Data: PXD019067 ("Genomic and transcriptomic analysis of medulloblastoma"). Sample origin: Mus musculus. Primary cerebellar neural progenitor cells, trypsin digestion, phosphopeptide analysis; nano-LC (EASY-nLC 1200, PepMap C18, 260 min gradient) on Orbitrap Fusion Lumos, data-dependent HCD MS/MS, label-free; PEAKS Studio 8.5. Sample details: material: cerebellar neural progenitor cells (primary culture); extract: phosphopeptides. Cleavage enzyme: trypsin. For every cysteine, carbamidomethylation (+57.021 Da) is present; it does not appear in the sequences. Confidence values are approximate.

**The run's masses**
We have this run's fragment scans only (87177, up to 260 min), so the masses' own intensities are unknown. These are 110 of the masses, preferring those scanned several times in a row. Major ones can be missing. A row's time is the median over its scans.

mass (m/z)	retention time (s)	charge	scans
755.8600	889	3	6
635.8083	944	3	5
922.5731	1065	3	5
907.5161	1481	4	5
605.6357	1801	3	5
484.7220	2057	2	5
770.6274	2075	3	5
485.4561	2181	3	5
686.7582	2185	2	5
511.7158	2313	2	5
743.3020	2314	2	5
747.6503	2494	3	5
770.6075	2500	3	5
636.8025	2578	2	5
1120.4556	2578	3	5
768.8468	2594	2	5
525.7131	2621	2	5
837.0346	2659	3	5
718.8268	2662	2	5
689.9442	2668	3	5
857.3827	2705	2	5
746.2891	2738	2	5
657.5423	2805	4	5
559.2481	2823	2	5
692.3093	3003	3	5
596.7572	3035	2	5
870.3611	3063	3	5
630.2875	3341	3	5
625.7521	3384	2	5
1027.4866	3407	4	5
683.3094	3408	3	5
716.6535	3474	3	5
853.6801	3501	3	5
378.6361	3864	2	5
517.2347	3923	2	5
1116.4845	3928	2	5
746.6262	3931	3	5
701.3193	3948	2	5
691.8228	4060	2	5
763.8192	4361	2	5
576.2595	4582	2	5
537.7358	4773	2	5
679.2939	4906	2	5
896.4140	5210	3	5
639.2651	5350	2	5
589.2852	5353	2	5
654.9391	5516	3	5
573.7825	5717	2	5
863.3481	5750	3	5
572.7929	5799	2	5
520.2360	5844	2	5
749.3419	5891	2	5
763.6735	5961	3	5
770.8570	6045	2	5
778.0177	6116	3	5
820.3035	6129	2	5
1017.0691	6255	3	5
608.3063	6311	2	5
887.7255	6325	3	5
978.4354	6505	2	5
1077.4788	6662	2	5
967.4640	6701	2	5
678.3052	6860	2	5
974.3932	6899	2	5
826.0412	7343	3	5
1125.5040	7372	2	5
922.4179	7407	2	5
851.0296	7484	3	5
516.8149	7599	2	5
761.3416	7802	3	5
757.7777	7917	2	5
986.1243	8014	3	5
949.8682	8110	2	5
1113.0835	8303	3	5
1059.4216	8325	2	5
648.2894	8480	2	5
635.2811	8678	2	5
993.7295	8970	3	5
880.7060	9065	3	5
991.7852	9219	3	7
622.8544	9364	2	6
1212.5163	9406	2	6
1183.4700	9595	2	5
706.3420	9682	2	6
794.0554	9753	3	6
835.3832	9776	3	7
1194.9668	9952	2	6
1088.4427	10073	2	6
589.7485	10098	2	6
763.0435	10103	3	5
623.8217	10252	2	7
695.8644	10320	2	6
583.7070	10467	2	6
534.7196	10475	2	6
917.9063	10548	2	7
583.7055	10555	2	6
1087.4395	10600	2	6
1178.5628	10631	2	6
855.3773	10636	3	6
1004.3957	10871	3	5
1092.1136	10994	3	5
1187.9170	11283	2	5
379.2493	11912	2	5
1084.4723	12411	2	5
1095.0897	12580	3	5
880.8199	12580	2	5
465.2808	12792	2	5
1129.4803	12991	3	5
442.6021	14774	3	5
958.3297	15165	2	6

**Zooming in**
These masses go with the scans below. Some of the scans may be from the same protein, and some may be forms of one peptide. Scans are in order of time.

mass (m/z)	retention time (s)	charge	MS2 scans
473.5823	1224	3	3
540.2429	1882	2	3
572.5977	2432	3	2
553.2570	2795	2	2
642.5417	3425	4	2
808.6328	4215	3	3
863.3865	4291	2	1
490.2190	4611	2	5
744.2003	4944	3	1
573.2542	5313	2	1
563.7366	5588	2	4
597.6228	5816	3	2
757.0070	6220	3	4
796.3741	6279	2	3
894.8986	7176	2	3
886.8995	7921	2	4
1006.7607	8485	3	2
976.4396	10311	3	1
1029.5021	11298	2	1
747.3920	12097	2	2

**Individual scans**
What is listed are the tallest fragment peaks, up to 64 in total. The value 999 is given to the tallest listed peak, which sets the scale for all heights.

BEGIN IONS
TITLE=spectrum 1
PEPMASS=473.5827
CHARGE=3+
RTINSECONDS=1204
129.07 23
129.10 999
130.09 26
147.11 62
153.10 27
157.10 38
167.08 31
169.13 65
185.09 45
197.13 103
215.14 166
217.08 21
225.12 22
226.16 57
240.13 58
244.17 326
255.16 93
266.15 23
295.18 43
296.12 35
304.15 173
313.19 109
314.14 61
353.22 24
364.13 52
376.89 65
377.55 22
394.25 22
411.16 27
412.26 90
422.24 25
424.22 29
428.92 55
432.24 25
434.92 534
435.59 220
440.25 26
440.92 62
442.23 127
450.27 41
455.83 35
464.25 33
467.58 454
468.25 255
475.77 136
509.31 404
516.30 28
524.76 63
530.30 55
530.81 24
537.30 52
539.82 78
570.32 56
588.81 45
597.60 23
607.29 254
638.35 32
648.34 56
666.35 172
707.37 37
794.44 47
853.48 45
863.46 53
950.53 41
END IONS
Assignments:
147.11	y1 +K
244.17	y2 +P
411.16	y3 +S(+79.97)
607.29	y5 +PV
304.15	y5(2+)
524.76	y9(2+)
588.81	y10(2+) +K
129.10	y1-H2O
130.09	y1-NH3
226.16	y2-H2O
313.19	y3-H3PO4
157.10	y3-H3PO4(2+)
412.26	y4-H3PO4
509.31	y5-H3PO4
255.16	y5-H3PO4(2+)
853.48	y8-H3PO4
950.53	y9-H3PO4
475.77	y9-H3PO4(2+)
539.82	y10-H3PO4(2+)
225.12	b2-H2O
353.22	b3-H2O
450.27	b4-H2O
537.30	b5-H2O
666.35	b6-H2O
794.44	b7-H2O
215.14	a2
440.92	parent-H3PO4(3+)
467.58	parent-H2O(3+)
167.08	PS-H2O internal
169.13	PV-CO internal
185.09	PS internal
197.13	PV internal
217.08	SE internal
296.12	PSE-H2O internal
314.14	PSE internal
364.13	PVS(+79.97) internal
442.23	KPSE internal
638.35	PSEKPV internal
Proposed sequence: EIKPSEKPVS(+79.97)PK
Reliability: 99%
Source protein: Rho guanine nucleotide exchange factor 7 (Arhgef7, Q9ES28)

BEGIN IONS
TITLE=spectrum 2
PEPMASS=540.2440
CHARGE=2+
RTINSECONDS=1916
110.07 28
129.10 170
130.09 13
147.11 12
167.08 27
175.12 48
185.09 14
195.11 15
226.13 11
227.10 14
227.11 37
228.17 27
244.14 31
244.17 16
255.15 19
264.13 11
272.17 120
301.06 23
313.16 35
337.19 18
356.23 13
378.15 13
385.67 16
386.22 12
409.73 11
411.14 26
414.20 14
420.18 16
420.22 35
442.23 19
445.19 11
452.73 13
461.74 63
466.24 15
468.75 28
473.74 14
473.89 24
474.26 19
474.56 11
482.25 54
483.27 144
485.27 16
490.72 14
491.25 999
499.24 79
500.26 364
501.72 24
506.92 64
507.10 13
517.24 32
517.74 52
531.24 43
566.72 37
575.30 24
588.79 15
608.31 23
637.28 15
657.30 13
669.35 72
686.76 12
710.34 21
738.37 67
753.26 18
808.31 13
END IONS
Assignments:
175.12	y1 +R
272.17	y2 +P
386.22	y4 +GG
483.27	y5 +P
669.35	y6 +W
244.14	b2 +SR
411.14	b3 +S(+79.97)
808.31	b7
255.15	y2-NH3
466.24	y5-NH3
738.37	y7-H3PO4
226.13	b2-H2O
227.11	b2-NH3
313.16	b3-H3PO4
499.24	b4-H3PO4
710.34	b7-H3PO4
491.25	parent-H3PO4(2+)
531.24	parent-H2O(2+)
Proposed sequence: SRS(+79.97)WPGGPR
Reliability: 98%
Source protein: Prostate tumor-overexpressed gene 1 protein homolog (Ptov1, Q91VU8)

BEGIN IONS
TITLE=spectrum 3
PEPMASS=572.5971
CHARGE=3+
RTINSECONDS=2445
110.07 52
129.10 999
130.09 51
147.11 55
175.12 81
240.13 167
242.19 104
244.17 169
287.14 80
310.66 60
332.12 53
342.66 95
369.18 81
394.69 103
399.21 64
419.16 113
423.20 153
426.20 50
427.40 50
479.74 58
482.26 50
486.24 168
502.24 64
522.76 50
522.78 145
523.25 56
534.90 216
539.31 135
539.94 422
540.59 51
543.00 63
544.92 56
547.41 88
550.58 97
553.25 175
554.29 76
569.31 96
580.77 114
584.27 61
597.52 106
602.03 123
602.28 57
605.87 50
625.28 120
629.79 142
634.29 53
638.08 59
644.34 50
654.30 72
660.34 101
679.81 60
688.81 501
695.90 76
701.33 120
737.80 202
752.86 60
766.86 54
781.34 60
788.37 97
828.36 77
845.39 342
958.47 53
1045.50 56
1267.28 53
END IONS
Assignments:
175.12	y1 +R
399.21	y3 +HS
486.24	y4 +S
287.14	y5(2+) +S
701.33	y6 +Q
788.37	y7 +S
394.69	y7(2+)
845.39	y8 +G
423.20	y8(2+)
958.47	y9 +L
479.74	y9(2+)
1045.50	y10 +S
523.25	y10(2+)
580.77	y11(2+) +D
654.30	y12(2+) +F
737.80	y13(2+) +S(+79.97)
534.90	y14(3+) +K
242.19	b2 +IK
342.66	y6-NH3(2+)
828.36	y8-NH3
688.81	y13-H3PO4(2+)
752.86	y14-H3PO4(2+)
660.34	b6-H3PO4
539.94	parent-H3PO4(3+)
110.07	H immonium
Proposed sequence: IKS(+79.97)FDSLGSQSSHSR
Reliability: 99%
Source protein: Rho guanine nucleotide exchange factor 7 (Arhgef7, Q9ES28)

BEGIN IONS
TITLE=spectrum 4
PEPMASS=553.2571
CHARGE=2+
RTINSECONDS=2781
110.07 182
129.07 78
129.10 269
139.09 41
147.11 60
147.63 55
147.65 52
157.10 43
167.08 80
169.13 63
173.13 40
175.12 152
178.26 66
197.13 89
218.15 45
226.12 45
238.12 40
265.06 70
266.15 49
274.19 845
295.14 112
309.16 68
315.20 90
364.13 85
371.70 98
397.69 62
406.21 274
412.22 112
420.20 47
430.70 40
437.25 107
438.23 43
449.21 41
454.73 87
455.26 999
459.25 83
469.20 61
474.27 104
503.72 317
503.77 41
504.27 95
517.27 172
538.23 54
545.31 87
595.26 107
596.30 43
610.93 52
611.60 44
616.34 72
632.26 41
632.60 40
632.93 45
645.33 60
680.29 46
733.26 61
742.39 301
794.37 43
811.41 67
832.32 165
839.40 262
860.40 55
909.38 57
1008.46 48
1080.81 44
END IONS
Assignments:
175.12	y1 +R
274.19	y2 +V
517.27	y5 +GAD
645.33	y6 +Q
742.39	y7 +P
371.70	y7(2+)
909.38	y8 +S(+79.97)
503.72	y9(2+) +P
197.13	b2 +VP
364.13	b3 +S(+79.97)
832.32	b8
811.41	y8-H3PO4
406.21	y8-H3PO4(2+)
454.73	y9-H3PO4(2+)
266.15	b3-H3PO4
169.13	a2
504.27	parent-H3PO4(2+)
129.07	GA internal
226.12	PQ internal
265.06	PS(+79.97) internal
469.20	PQGAD internal
Proposed sequence: VPS(+79.97)PQGADVR
Reliability: 99%
Source protein: Serine/threonine-protein kinase (Ulk1, Q6PB82)

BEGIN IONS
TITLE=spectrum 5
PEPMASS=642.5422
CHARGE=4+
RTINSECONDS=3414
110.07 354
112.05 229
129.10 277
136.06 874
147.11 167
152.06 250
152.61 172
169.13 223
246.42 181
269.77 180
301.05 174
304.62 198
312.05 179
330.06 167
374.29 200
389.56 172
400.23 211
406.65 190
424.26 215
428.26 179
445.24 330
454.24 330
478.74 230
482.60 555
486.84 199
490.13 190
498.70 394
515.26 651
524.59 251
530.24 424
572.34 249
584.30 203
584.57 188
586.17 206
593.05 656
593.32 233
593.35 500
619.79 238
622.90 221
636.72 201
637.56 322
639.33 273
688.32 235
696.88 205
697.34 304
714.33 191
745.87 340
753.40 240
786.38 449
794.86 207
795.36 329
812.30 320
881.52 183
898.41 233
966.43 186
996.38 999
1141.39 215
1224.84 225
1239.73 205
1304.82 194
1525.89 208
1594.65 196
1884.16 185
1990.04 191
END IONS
Assignments:
147.11	y1 +K
812.30	y7
406.65	y7(2+)
996.38	y9 +PS
498.70	y9(2+)
619.79	b11(2+)
688.32	b12(2+) +H
786.38	b14(2+) +PV
524.59	b14(3+)
129.10	y1-H2O
714.33	y7-H3PO4
898.41	y9-H3PO4
478.74	b9-H3PO4(2+)
639.33	b12-H3PO4(2+)
110.07	H immonium
Proposed sequence: RHS(+79.97)ASNLHALAHPVPSPGSCS(+79.97)PK
Reliability: 40%
Close rivals: RHSAS(+79.97)NLHALAHPVPSPGSCS(+79.97)PK (35%); RHS(+79.97)ASNLHALAHPVPSPGS(+79.97)CSPK (5%); RHSAS(+79.97)NLHALAHPVPSPGS(+79.97)CSPK (5%)
Source protein: mRNA decay activator protein ZFP36L2 (Zfp36l2, P23949)

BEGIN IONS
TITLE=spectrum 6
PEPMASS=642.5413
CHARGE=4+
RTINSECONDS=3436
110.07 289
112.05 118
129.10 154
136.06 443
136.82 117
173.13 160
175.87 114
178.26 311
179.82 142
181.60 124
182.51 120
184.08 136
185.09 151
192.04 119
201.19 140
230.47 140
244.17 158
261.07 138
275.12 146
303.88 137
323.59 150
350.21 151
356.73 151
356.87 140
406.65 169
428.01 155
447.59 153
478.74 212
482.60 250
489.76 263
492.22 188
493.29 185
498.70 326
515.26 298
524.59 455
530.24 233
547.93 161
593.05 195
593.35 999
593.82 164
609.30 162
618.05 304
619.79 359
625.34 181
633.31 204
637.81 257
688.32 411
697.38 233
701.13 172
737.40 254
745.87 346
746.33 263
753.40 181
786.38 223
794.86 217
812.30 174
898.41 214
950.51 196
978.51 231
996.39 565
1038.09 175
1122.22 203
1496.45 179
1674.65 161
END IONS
Assignments:
244.17	y2 +PK
812.30	y7
406.65	y7(2+)
996.39	y9 +PS
498.70	y9(2+)
492.22	b8(2+)
619.79	b11(2+) +ALA
688.32	b12(2+) +H
786.38	b14(2+) +PV
524.59	b14(3+)
129.10	y1-H2O
898.41	y9-H3PO4
478.74	b9-H3PO4(2+)
737.40	b14-H3PO4(2+)
618.05	parent-H3PO4(4+)
110.07	H immonium
Proposed sequence: RHS(+79.97)ASNLHALAHPVPSPGSCS(+79.97)PK
Reliability: 40%
Close rivals: RHSAS(+79.97)NLHALAHPVPSPGSCS(+79.97)PK (35%); RHS(+79.97)ASNLHALAHPVPSPGS(+79.97)CSPK (10%); RHSAS(+79.97)NLHALAHPVPSPGS(+79.97)CSPK (5%)
Source protein: mRNA decay activator protein ZFP36L2 (Zfp36l2, P23949)

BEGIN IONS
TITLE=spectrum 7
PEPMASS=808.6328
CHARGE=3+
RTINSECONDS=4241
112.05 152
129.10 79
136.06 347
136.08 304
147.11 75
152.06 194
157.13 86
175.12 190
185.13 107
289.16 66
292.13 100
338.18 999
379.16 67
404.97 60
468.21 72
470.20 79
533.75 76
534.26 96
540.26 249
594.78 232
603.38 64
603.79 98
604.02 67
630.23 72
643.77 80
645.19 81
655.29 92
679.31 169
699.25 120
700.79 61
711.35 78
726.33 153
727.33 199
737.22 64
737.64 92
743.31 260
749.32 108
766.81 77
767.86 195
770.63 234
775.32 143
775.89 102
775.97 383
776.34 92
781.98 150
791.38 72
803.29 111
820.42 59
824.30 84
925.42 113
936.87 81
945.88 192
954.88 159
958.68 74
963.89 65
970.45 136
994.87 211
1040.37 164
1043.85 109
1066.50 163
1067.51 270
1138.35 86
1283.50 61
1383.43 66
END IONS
Assignments:
175.12	y1 +R
338.18	y2 +Y
679.31	y5 +PED
643.77	y9(2+)
470.20	b4
630.23	b5 +C
1138.35	b9
1043.85	b16(2+)
594.78	y9-H3PO4(2+)
699.25	b6-H3PO4
1040.37	b9-H3PO4
824.30	b13-H3PO4(2+)
994.87	b16-H3PO4(2+)
775.97	parent-H3PO4(3+)
136.08	Y immonium
Proposed sequence: (-17.03)-QSDRCS(+79.97)PEDFRHS(+79.97)PEDYR
Reliability: 90%
Source protein: RNA-binding protein 12B-B (Rbm12b2, Q66JV4)

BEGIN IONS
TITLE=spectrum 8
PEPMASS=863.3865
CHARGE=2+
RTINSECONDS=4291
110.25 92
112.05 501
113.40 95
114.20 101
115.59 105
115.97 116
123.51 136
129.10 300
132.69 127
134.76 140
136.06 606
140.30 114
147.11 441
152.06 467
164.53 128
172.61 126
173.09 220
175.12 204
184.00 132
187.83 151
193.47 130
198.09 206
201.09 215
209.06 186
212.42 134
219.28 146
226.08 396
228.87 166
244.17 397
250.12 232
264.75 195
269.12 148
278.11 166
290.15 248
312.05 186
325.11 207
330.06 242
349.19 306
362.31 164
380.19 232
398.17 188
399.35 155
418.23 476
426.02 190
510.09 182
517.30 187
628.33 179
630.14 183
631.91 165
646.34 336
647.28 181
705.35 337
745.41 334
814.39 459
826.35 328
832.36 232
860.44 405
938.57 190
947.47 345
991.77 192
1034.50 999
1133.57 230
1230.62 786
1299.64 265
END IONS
Assignments:
147.11	y1 +K
244.17	y2 +P
418.23	y4 +SS
517.30	y5 +V
646.34	y6 +E
745.41	y7 +V
860.44	y8 +D
947.47	y9 +S
1034.50	y10 +S
1133.57	y11 +V
1230.62	y12 +P
201.09	b2 +AE
129.10	y1-H2O
628.33	y6-H2O
1299.64	y13-H3PO4
398.17	b4-H3PO4
173.09	a2
814.39	parent-H3PO4(2+)
Proposed sequence: AEQS(+79.97)PVSSDVEVSSPK
Reliability: 99%
Source protein: Zinc finger protein 423 (Znf423, Q80TS5)

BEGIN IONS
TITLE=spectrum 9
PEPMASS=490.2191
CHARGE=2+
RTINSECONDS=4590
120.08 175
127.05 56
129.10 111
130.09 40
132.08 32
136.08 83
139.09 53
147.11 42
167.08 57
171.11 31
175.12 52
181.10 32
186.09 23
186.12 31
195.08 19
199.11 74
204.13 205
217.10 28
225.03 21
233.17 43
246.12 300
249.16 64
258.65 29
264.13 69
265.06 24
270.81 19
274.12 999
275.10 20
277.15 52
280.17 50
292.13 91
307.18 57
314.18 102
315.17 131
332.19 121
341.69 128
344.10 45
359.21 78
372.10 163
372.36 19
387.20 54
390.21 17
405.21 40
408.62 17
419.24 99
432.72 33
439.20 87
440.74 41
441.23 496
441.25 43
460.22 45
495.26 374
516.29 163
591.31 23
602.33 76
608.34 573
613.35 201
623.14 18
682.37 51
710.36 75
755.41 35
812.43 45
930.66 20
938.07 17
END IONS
Assignments:
147.11	y1 +K
204.13	y2 +G
332.19	y3 +Q
495.26	y4 +Y
608.34	y5 +I
755.41	y6 +F
812.43	y7 +G
225.03	b2 +S(+79.97)G
372.10	b3 +F
129.10	y1-H2O
130.09	y1-NH3
186.12	y2-H2O
314.18	y3-H2O
315.17	y3-NH3
591.31	y5-NH3
127.05	b2-H3PO4
274.12	b3-H3PO4
387.20	b4-H3PO4
344.10	a3
441.23	parent-H3PO4(2+)
186.09	QG internal
249.16	IY-CO internal
264.13	YQ-CO internal
277.15	IY internal
292.13	YQ internal
405.21	IYQ internal
120.08	F immonium
136.08	Y immonium
Proposed sequence: S(+79.97)GFIYQGK
Reliability: 99%
Source protein: Rho guanine nucleotide exchange factor 7 (Arhgef7, Q9ES28)

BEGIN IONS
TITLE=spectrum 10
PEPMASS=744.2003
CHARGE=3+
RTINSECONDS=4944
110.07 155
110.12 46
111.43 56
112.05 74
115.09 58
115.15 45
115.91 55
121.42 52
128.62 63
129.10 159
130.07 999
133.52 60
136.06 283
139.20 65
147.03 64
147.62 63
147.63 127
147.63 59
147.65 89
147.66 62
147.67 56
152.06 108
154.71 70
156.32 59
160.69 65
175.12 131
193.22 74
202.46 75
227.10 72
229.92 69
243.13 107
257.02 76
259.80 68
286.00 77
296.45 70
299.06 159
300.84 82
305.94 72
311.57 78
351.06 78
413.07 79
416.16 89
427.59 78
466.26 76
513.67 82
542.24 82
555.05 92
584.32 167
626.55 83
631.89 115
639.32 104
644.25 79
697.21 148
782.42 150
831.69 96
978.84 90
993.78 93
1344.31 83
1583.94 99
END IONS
Assignments: -
Proposed sequence: not identified

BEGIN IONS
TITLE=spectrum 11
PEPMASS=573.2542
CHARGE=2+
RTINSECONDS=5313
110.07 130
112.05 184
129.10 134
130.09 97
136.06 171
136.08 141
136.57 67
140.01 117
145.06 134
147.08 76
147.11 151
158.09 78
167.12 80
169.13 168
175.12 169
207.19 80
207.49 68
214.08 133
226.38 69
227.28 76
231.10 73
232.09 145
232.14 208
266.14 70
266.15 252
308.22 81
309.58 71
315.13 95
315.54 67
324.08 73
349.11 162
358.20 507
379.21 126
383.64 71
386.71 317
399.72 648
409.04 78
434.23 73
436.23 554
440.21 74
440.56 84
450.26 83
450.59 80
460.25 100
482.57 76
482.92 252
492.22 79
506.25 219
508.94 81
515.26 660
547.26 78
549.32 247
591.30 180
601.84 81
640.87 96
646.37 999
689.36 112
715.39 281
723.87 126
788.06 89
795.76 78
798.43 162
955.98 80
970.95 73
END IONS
Assignments:
175.12	y1 +R
232.14	y2 +G
379.21	y3 +F
436.23	y4 +G
549.32	y5 +L
646.37	y6 +P
145.06	b2 +SG
232.09	b3 +S
158.09	y1-NH3
715.39	y7-H3PO4
358.20	y7-H3PO4(2+)
492.22	y9-H2O(2+)
214.08	b3-H2O
315.13	b4-H2O
Proposed sequence: SGSTS(+79.97)PLGFGR
Reliability: 98%
Source protein: Serine/threonine-protein kinase (Ulk1, Q6PB82)

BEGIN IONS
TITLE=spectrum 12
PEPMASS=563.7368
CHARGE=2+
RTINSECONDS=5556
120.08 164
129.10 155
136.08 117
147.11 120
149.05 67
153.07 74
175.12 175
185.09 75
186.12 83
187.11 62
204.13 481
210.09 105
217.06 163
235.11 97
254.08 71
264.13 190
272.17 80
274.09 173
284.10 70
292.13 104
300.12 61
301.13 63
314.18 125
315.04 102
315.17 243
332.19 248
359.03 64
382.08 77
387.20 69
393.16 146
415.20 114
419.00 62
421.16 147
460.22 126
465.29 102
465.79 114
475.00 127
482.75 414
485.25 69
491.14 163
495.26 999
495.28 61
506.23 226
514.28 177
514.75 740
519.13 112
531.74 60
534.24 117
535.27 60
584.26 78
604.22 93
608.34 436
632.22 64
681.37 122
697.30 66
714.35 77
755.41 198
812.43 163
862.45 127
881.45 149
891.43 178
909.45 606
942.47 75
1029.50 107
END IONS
Against scan 9, this peptide measures about 147.04 Da heavier. The peaks in common include that scan's y1, y2, y3, y4, y5, y6 and y7. Shifted by that mass: scan 9's b3 to 519.13 (b4 here).
Assignments:
147.11	y1 +K
204.13	y2 +G
332.19	y3 +Q
495.26	y4 +Y
608.34	y5 +I
755.41	y6 +F
812.43	y7 +G
315.04	b2 +M(+15.99)S(+79.97)
519.13	b4 +GF
632.22	b5 +I
129.10	y1-H2O
186.12	y2-H2O
187.11	y2-NH3
314.18	y3-H2O
315.17	y3-NH3
881.45	y8-H3PO4
217.06	b2-H3PO4
274.09	b3-H3PO4
421.16	b4-H3PO4
534.24	b5-H3PO4
697.30	b6-H3PO4
491.14	a4
604.22	a5
514.75	parent-H3PO4(2+)
531.74	parent-CH4SO(2+)
264.13	YQ-CO internal
292.13	YQ internal
120.08	F immonium
136.08	Y immonium
Proposed sequence: M(+15.99)S(+79.97)GFIYQGK
Reliability: 99%
Source protein: Rho guanine nucleotide exchange factor 7 (Arhgef7, Q9ES28)

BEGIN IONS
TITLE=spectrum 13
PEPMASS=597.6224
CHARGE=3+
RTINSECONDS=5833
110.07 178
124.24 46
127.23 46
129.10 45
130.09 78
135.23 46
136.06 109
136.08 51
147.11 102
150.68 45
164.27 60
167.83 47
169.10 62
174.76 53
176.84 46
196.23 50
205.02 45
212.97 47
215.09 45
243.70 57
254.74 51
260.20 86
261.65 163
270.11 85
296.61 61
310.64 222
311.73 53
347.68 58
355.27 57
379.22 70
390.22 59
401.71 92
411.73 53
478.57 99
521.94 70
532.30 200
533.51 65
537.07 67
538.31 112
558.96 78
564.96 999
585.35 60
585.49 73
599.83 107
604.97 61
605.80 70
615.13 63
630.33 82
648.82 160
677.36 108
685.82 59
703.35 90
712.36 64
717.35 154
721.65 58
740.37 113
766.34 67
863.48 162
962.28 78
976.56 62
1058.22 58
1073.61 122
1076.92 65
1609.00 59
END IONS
Assignments:
147.11	y1 +K
260.20	y2 +L
863.48	y7
976.56	y8 +L
1073.61	y9 +P
766.34	b12(2+)
129.10	y1-H2O
130.09	y1-NH3
310.64	b5-H3PO4(2+)
648.82	b11-H3PO4(2+)
717.35	b12-H3PO4(2+)
564.96	parent-H3PO4(3+)
677.36	PLGFYV internal
110.07	H immonium
136.08	Y immonium
Proposed sequence: ARS(+79.97)RS(+79.97)PLGFYVHLK
Reliability: 90%
Source protein: RNA-binding protein 12B-B (Rbm12b2, Q66JV4) (or a close relative)

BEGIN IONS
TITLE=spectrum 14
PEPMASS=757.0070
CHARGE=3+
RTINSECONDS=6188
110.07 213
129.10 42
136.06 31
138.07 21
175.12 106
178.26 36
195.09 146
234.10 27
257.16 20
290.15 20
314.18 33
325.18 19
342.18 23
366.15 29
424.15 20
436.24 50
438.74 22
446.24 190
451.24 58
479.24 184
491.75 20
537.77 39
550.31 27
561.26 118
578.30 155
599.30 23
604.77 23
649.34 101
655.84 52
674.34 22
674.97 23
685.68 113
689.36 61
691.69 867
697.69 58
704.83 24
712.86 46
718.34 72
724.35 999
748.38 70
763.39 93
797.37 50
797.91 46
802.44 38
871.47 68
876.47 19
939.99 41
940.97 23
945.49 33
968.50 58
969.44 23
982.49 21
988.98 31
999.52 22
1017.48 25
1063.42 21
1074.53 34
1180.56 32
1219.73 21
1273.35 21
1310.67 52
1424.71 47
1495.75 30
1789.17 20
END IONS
Assignments:
175.12	y1 +R
290.15	y2 +D
446.24	y4 +GV
561.26	y5 +D
689.36	y6 +K
802.44	y7 +L
969.44	y8 +S(+79.97)
195.09	b2 +HG
366.15	b5 +GGG
479.24	b6 +I
578.30	b7 +V
649.34	b8 +A
325.18	b8(2+)
763.39	b9 +N
876.47	b10 +L
438.74	b10(2+)
871.47	y8-H3PO4
436.24	y8-H3PO4(2+)
999.52	y9-H3PO4
604.77	y10-H2O(2+)
704.83	y12-H3PO4(2+)
797.37	y14-H3PO4(2+)
988.98	y19-H3PO4(2+)
1017.48	y20-H3PO4(2+)
234.10	b3-H2O
945.49	b11-H3PO4
1074.53	b12-H3PO4
537.77	b12-H3PO4(2+)
451.24	a6
550.31	a7
724.35	parent-H3PO4(3+)
110.07	H immonium
Proposed sequence: HGGGGIVANLS(+79.97)EQS(+79.97)LKDGVDR
Reliability: 99%
Source protein: Protein phosphatase 1 regulatory subunit 7 (Ppp1r7, Q3UM45)

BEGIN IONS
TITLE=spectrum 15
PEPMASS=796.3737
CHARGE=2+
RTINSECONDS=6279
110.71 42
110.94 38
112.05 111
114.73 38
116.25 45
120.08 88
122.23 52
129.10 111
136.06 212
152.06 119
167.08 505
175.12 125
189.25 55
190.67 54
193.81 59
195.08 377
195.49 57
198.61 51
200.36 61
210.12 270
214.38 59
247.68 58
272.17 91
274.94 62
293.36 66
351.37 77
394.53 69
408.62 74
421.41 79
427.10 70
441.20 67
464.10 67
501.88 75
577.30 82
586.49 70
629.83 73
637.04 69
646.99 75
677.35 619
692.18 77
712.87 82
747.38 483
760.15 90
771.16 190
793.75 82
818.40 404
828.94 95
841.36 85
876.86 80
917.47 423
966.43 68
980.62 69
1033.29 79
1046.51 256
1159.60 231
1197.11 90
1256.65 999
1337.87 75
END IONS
Assignments:
175.12	y1 +R
818.40	y7
917.47	y8 +V
1046.51	y9 +E
1159.60	y10 +L
1256.65	y11 +P
677.35	y12(2+) +P
577.30	b6-H3PO4
747.38	parent-H3PO4(2+)
Proposed sequence: AS(+79.97)PPLEVSEEQVAR
Reliability: 99%
Source protein: Ubiquitin-associated domain-containing protein 2 (Ubac2, Q8R1K1)

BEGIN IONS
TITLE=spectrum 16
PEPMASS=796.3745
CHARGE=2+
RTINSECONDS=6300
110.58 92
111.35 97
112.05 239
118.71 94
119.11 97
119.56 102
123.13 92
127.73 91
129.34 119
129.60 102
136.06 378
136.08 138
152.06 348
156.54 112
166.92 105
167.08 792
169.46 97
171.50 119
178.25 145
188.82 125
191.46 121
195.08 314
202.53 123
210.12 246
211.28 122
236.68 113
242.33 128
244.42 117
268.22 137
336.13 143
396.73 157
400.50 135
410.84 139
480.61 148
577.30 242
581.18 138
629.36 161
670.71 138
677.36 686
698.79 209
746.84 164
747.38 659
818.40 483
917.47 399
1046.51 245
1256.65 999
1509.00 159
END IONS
Same precursor as scan 15 and at about the same time. Recurring here: scan 15's y7, y8, y9, y11 and y12(2+).
Assignments:
818.40	y7
917.47	y8 +V
1046.51	y9 +E
1256.65	y11 +PL
677.36	y12(2+) +P
577.30	b6-H3PO4
747.38	parent-H3PO4(2+)
Proposed sequence: AS(+79.97)PPLEVSEEQVAR
Reliability: 90%
Source protein: Ubiquitin-associated domain-containing protein 2 (Ubac2, Q8R1K1)

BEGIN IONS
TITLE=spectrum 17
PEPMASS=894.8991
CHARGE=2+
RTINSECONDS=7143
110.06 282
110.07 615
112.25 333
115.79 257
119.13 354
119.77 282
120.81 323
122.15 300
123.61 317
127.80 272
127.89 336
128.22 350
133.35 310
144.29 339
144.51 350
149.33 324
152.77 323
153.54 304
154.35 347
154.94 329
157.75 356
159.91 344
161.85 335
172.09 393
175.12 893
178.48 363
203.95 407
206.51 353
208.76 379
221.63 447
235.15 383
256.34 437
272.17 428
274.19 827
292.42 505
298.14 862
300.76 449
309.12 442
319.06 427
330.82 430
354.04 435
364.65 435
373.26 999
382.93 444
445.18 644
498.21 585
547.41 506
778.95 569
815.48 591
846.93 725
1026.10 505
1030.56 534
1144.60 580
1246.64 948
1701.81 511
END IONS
Assignments:
175.12	y1 +R
274.19	y2 +V
373.26	y3 +V
815.48	y7
1030.56	y9 +NT
1246.64	y11 +TD
298.14	b3-H3PO4
445.18	b4-H3PO4
Proposed sequence: S(+79.97)LDM(+15.99)TDNTNSQLVVR
Reliability: 99%
Source protein: Rho guanine nucleotide exchange factor 7 (Arhgef7, Q9ES28)

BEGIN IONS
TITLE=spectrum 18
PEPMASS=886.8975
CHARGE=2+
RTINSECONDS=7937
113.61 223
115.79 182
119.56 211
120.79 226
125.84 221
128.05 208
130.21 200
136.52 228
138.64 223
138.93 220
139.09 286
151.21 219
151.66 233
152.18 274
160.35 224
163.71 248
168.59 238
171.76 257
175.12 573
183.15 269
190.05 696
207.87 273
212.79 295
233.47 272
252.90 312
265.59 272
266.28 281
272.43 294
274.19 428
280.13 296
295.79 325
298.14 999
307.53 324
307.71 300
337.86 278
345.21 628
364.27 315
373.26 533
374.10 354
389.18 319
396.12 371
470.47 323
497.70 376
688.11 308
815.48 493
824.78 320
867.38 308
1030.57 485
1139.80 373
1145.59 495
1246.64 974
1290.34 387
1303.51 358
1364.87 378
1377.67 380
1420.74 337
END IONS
Compared with scan 17, the neutral mass is about 16.00 Da lighter. The peaks in common include that scan's y1, y2, y3, y7, y9 and y11.
Assignments:
175.12	y1 +R
274.19	y2 +V
373.26	y3 +V
815.48	y7
1030.57	y9 +NT
1145.59	y10 +D
1246.64	y11 +T
1377.67	y12 +M
396.12	b3 +S(+79.97)LD
298.14	b3-H3PO4
Proposed sequence: S(+79.97)LDMTDNTNSQLVVR
Reliability: 99%
Source protein: Rho guanine nucleotide exchange factor 7 (Arhgef7, Q9ES28)

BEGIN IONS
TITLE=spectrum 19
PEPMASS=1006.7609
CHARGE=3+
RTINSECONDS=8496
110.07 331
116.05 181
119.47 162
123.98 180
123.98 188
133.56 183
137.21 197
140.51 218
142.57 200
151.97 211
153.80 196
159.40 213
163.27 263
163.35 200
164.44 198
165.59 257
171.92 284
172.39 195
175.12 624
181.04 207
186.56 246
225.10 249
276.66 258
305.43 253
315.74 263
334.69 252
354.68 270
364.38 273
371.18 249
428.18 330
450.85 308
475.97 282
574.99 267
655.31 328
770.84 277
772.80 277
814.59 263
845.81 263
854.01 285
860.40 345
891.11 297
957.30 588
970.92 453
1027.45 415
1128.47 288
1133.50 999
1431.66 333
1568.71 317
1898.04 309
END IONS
Assignments:
175.12	y1 +R
860.40	y7
1431.66	y14
1568.71	y15 +H
970.92	y18(2+) +PCD
1027.45	y19(2+) +L
1133.50	y21(2+) +PD
428.18	b5-H3PO4
655.31	b7-H3PO4
371.18	LPC internal
110.07	H immonium
Proposed sequence: S(+79.97)ASAENIPDLPCDHSGVEGAAGELCPER
Reliability: 65%
Close rivals: SAS(+79.97)AENIPDLPCDHSGVEGAAGELCPER (25%)
Source protein: Biotin--protein ligase (Hlcs, Q920N2)

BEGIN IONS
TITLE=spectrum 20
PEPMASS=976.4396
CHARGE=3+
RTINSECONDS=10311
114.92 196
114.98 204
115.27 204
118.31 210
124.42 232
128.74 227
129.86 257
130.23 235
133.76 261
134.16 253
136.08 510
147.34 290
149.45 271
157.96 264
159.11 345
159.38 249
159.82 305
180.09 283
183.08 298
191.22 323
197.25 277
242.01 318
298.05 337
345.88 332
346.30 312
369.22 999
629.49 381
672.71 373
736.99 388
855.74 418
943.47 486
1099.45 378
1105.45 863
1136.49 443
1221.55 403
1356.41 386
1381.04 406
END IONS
Assignments: -
Proposed sequence: unknown

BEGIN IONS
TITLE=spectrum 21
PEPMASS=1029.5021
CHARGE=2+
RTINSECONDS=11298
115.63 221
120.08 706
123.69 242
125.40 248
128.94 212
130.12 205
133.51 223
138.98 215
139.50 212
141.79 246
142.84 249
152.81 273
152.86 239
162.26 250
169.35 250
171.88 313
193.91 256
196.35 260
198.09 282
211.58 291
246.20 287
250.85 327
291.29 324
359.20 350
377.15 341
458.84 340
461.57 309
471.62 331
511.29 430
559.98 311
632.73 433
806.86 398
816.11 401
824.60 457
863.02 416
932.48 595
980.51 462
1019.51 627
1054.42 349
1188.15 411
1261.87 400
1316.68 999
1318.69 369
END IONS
Assignments:
359.20	y3 +PSR
932.48	y9
1019.51	y10 +S
1316.68	y13 +PSL
980.51	parent-H3PO4(2+)
120.08	F immonium
Proposed sequence: LFSLS(+79.97)NPSLSTTNLSGPSR
Reliability: 35%
Close rivals: LFS(+79.97)LSNPSLSTTNLSGPSR (20%)
Source protein: CREB-regulated transcription coactivator 3 (Crtc3, Q91X84), if the peptide is right

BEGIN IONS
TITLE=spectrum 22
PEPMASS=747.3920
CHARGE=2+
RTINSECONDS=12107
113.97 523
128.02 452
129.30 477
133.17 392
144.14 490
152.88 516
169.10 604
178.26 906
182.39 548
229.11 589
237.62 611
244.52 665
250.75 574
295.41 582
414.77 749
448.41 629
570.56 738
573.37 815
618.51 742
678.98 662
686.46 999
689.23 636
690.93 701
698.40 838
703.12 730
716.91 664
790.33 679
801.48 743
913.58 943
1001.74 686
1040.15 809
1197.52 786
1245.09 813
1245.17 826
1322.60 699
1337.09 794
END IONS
Assignments:
573.37	y5
686.46	y6 +L
913.58	y8 +NL
790.33	b7-H2O
698.40	parent-H3PO4(2+)
Proposed sequence: T(+79.97)PSSQNLLTLLAR
Reliability: 80%
Close rivals: TPS(+79.97)SQNLLTLLAR (5%)
Source protein: Serine/threonine-protein kinase (Ulk1, Q6PB82)

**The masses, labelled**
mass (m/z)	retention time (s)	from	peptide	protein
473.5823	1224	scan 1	EIKPSEKPVS(+79.97)PK	Arhgef7
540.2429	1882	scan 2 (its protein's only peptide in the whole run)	SRS(+79.97)WPGGPR	Ptov1 (rests on one peptide)
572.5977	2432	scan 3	IKS(+79.97)FDSLGSQSSHSR	Arhgef7
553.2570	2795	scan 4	VPS(+79.97)PQGADVR	Ulk1
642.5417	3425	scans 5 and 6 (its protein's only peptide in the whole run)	RHS(+79.97)ASNLHALAHPVPSPGSCS(+79.97)PK (site uncertain)	Zfp36l2 (rests on one peptide)
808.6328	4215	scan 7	(-17.03)-QSDRCS(+79.97)PEDFRHS(+79.97)PEDYR	Rbm12b2
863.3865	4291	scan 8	AEQS(+79.97)PVSSDVEVSSPK	Znf423
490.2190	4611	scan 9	S(+79.97)GFIYQGK	Arhgef7
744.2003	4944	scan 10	unknown	-
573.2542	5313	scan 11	SGSTS(+79.97)PLGFGR	Ulk1
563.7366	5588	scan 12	M(+15.99)S(+79.97)GFIYQGK	Arhgef7
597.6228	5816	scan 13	ARS(+79.97)RS(+79.97)PLGFYVHLK	Rbm12b2 (or a close relative)
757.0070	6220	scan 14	HGGGGIVANLS(+79.97)EQS(+79.97)LKDGVDR	Ppp1r7
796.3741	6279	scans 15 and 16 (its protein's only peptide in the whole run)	AS(+79.97)PPLEVSEEQVAR	Ubac2 (rests on one peptide)
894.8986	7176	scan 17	S(+79.97)LDM(+15.99)TDNTNSQLVVR	Arhgef7
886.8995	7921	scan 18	S(+79.97)LDMTDNTNSQLVVR	Arhgef7
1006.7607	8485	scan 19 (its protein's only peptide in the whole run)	S(+79.97)ASAENIPDLPCDHSGVEGAAGELCPER (site uncertain)	Hlcs (rests on one peptide)
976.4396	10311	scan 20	unknown	-
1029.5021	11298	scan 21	LFSLS(+79.97)NPSLSTTNLSGPSR (only a guess)	Crtc3, if the peptide is right
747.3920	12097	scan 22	T(+79.97)PSSQNLLTLLAR (site uncertain)	Ulk1

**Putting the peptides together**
- Scans 1, 3, 9, 12, 17 and 18: 5 peptides of Rho guanine nucleotide exchange factor 7 (Arhgef7, Q9ES28). These scans cover residues 130-144, 155-169, 219-230 and 496-504 of its 862 residues.
- Scans 4, 11 and 22: 3 peptides of Serine/threonine-protein kinase (Ulk1, Q6PB82). These scans cover residues 465-475, 525-534 and 641-653 of its 1057 residues.
- Scans 7 and 13: 2 peptides of RNA-binding protein 12B-B (Rbm12b2, Q66JV4). These scans cover residues 275-288 and 550-567 of its 834 residues. 1 of the peptides could also come from a close relative.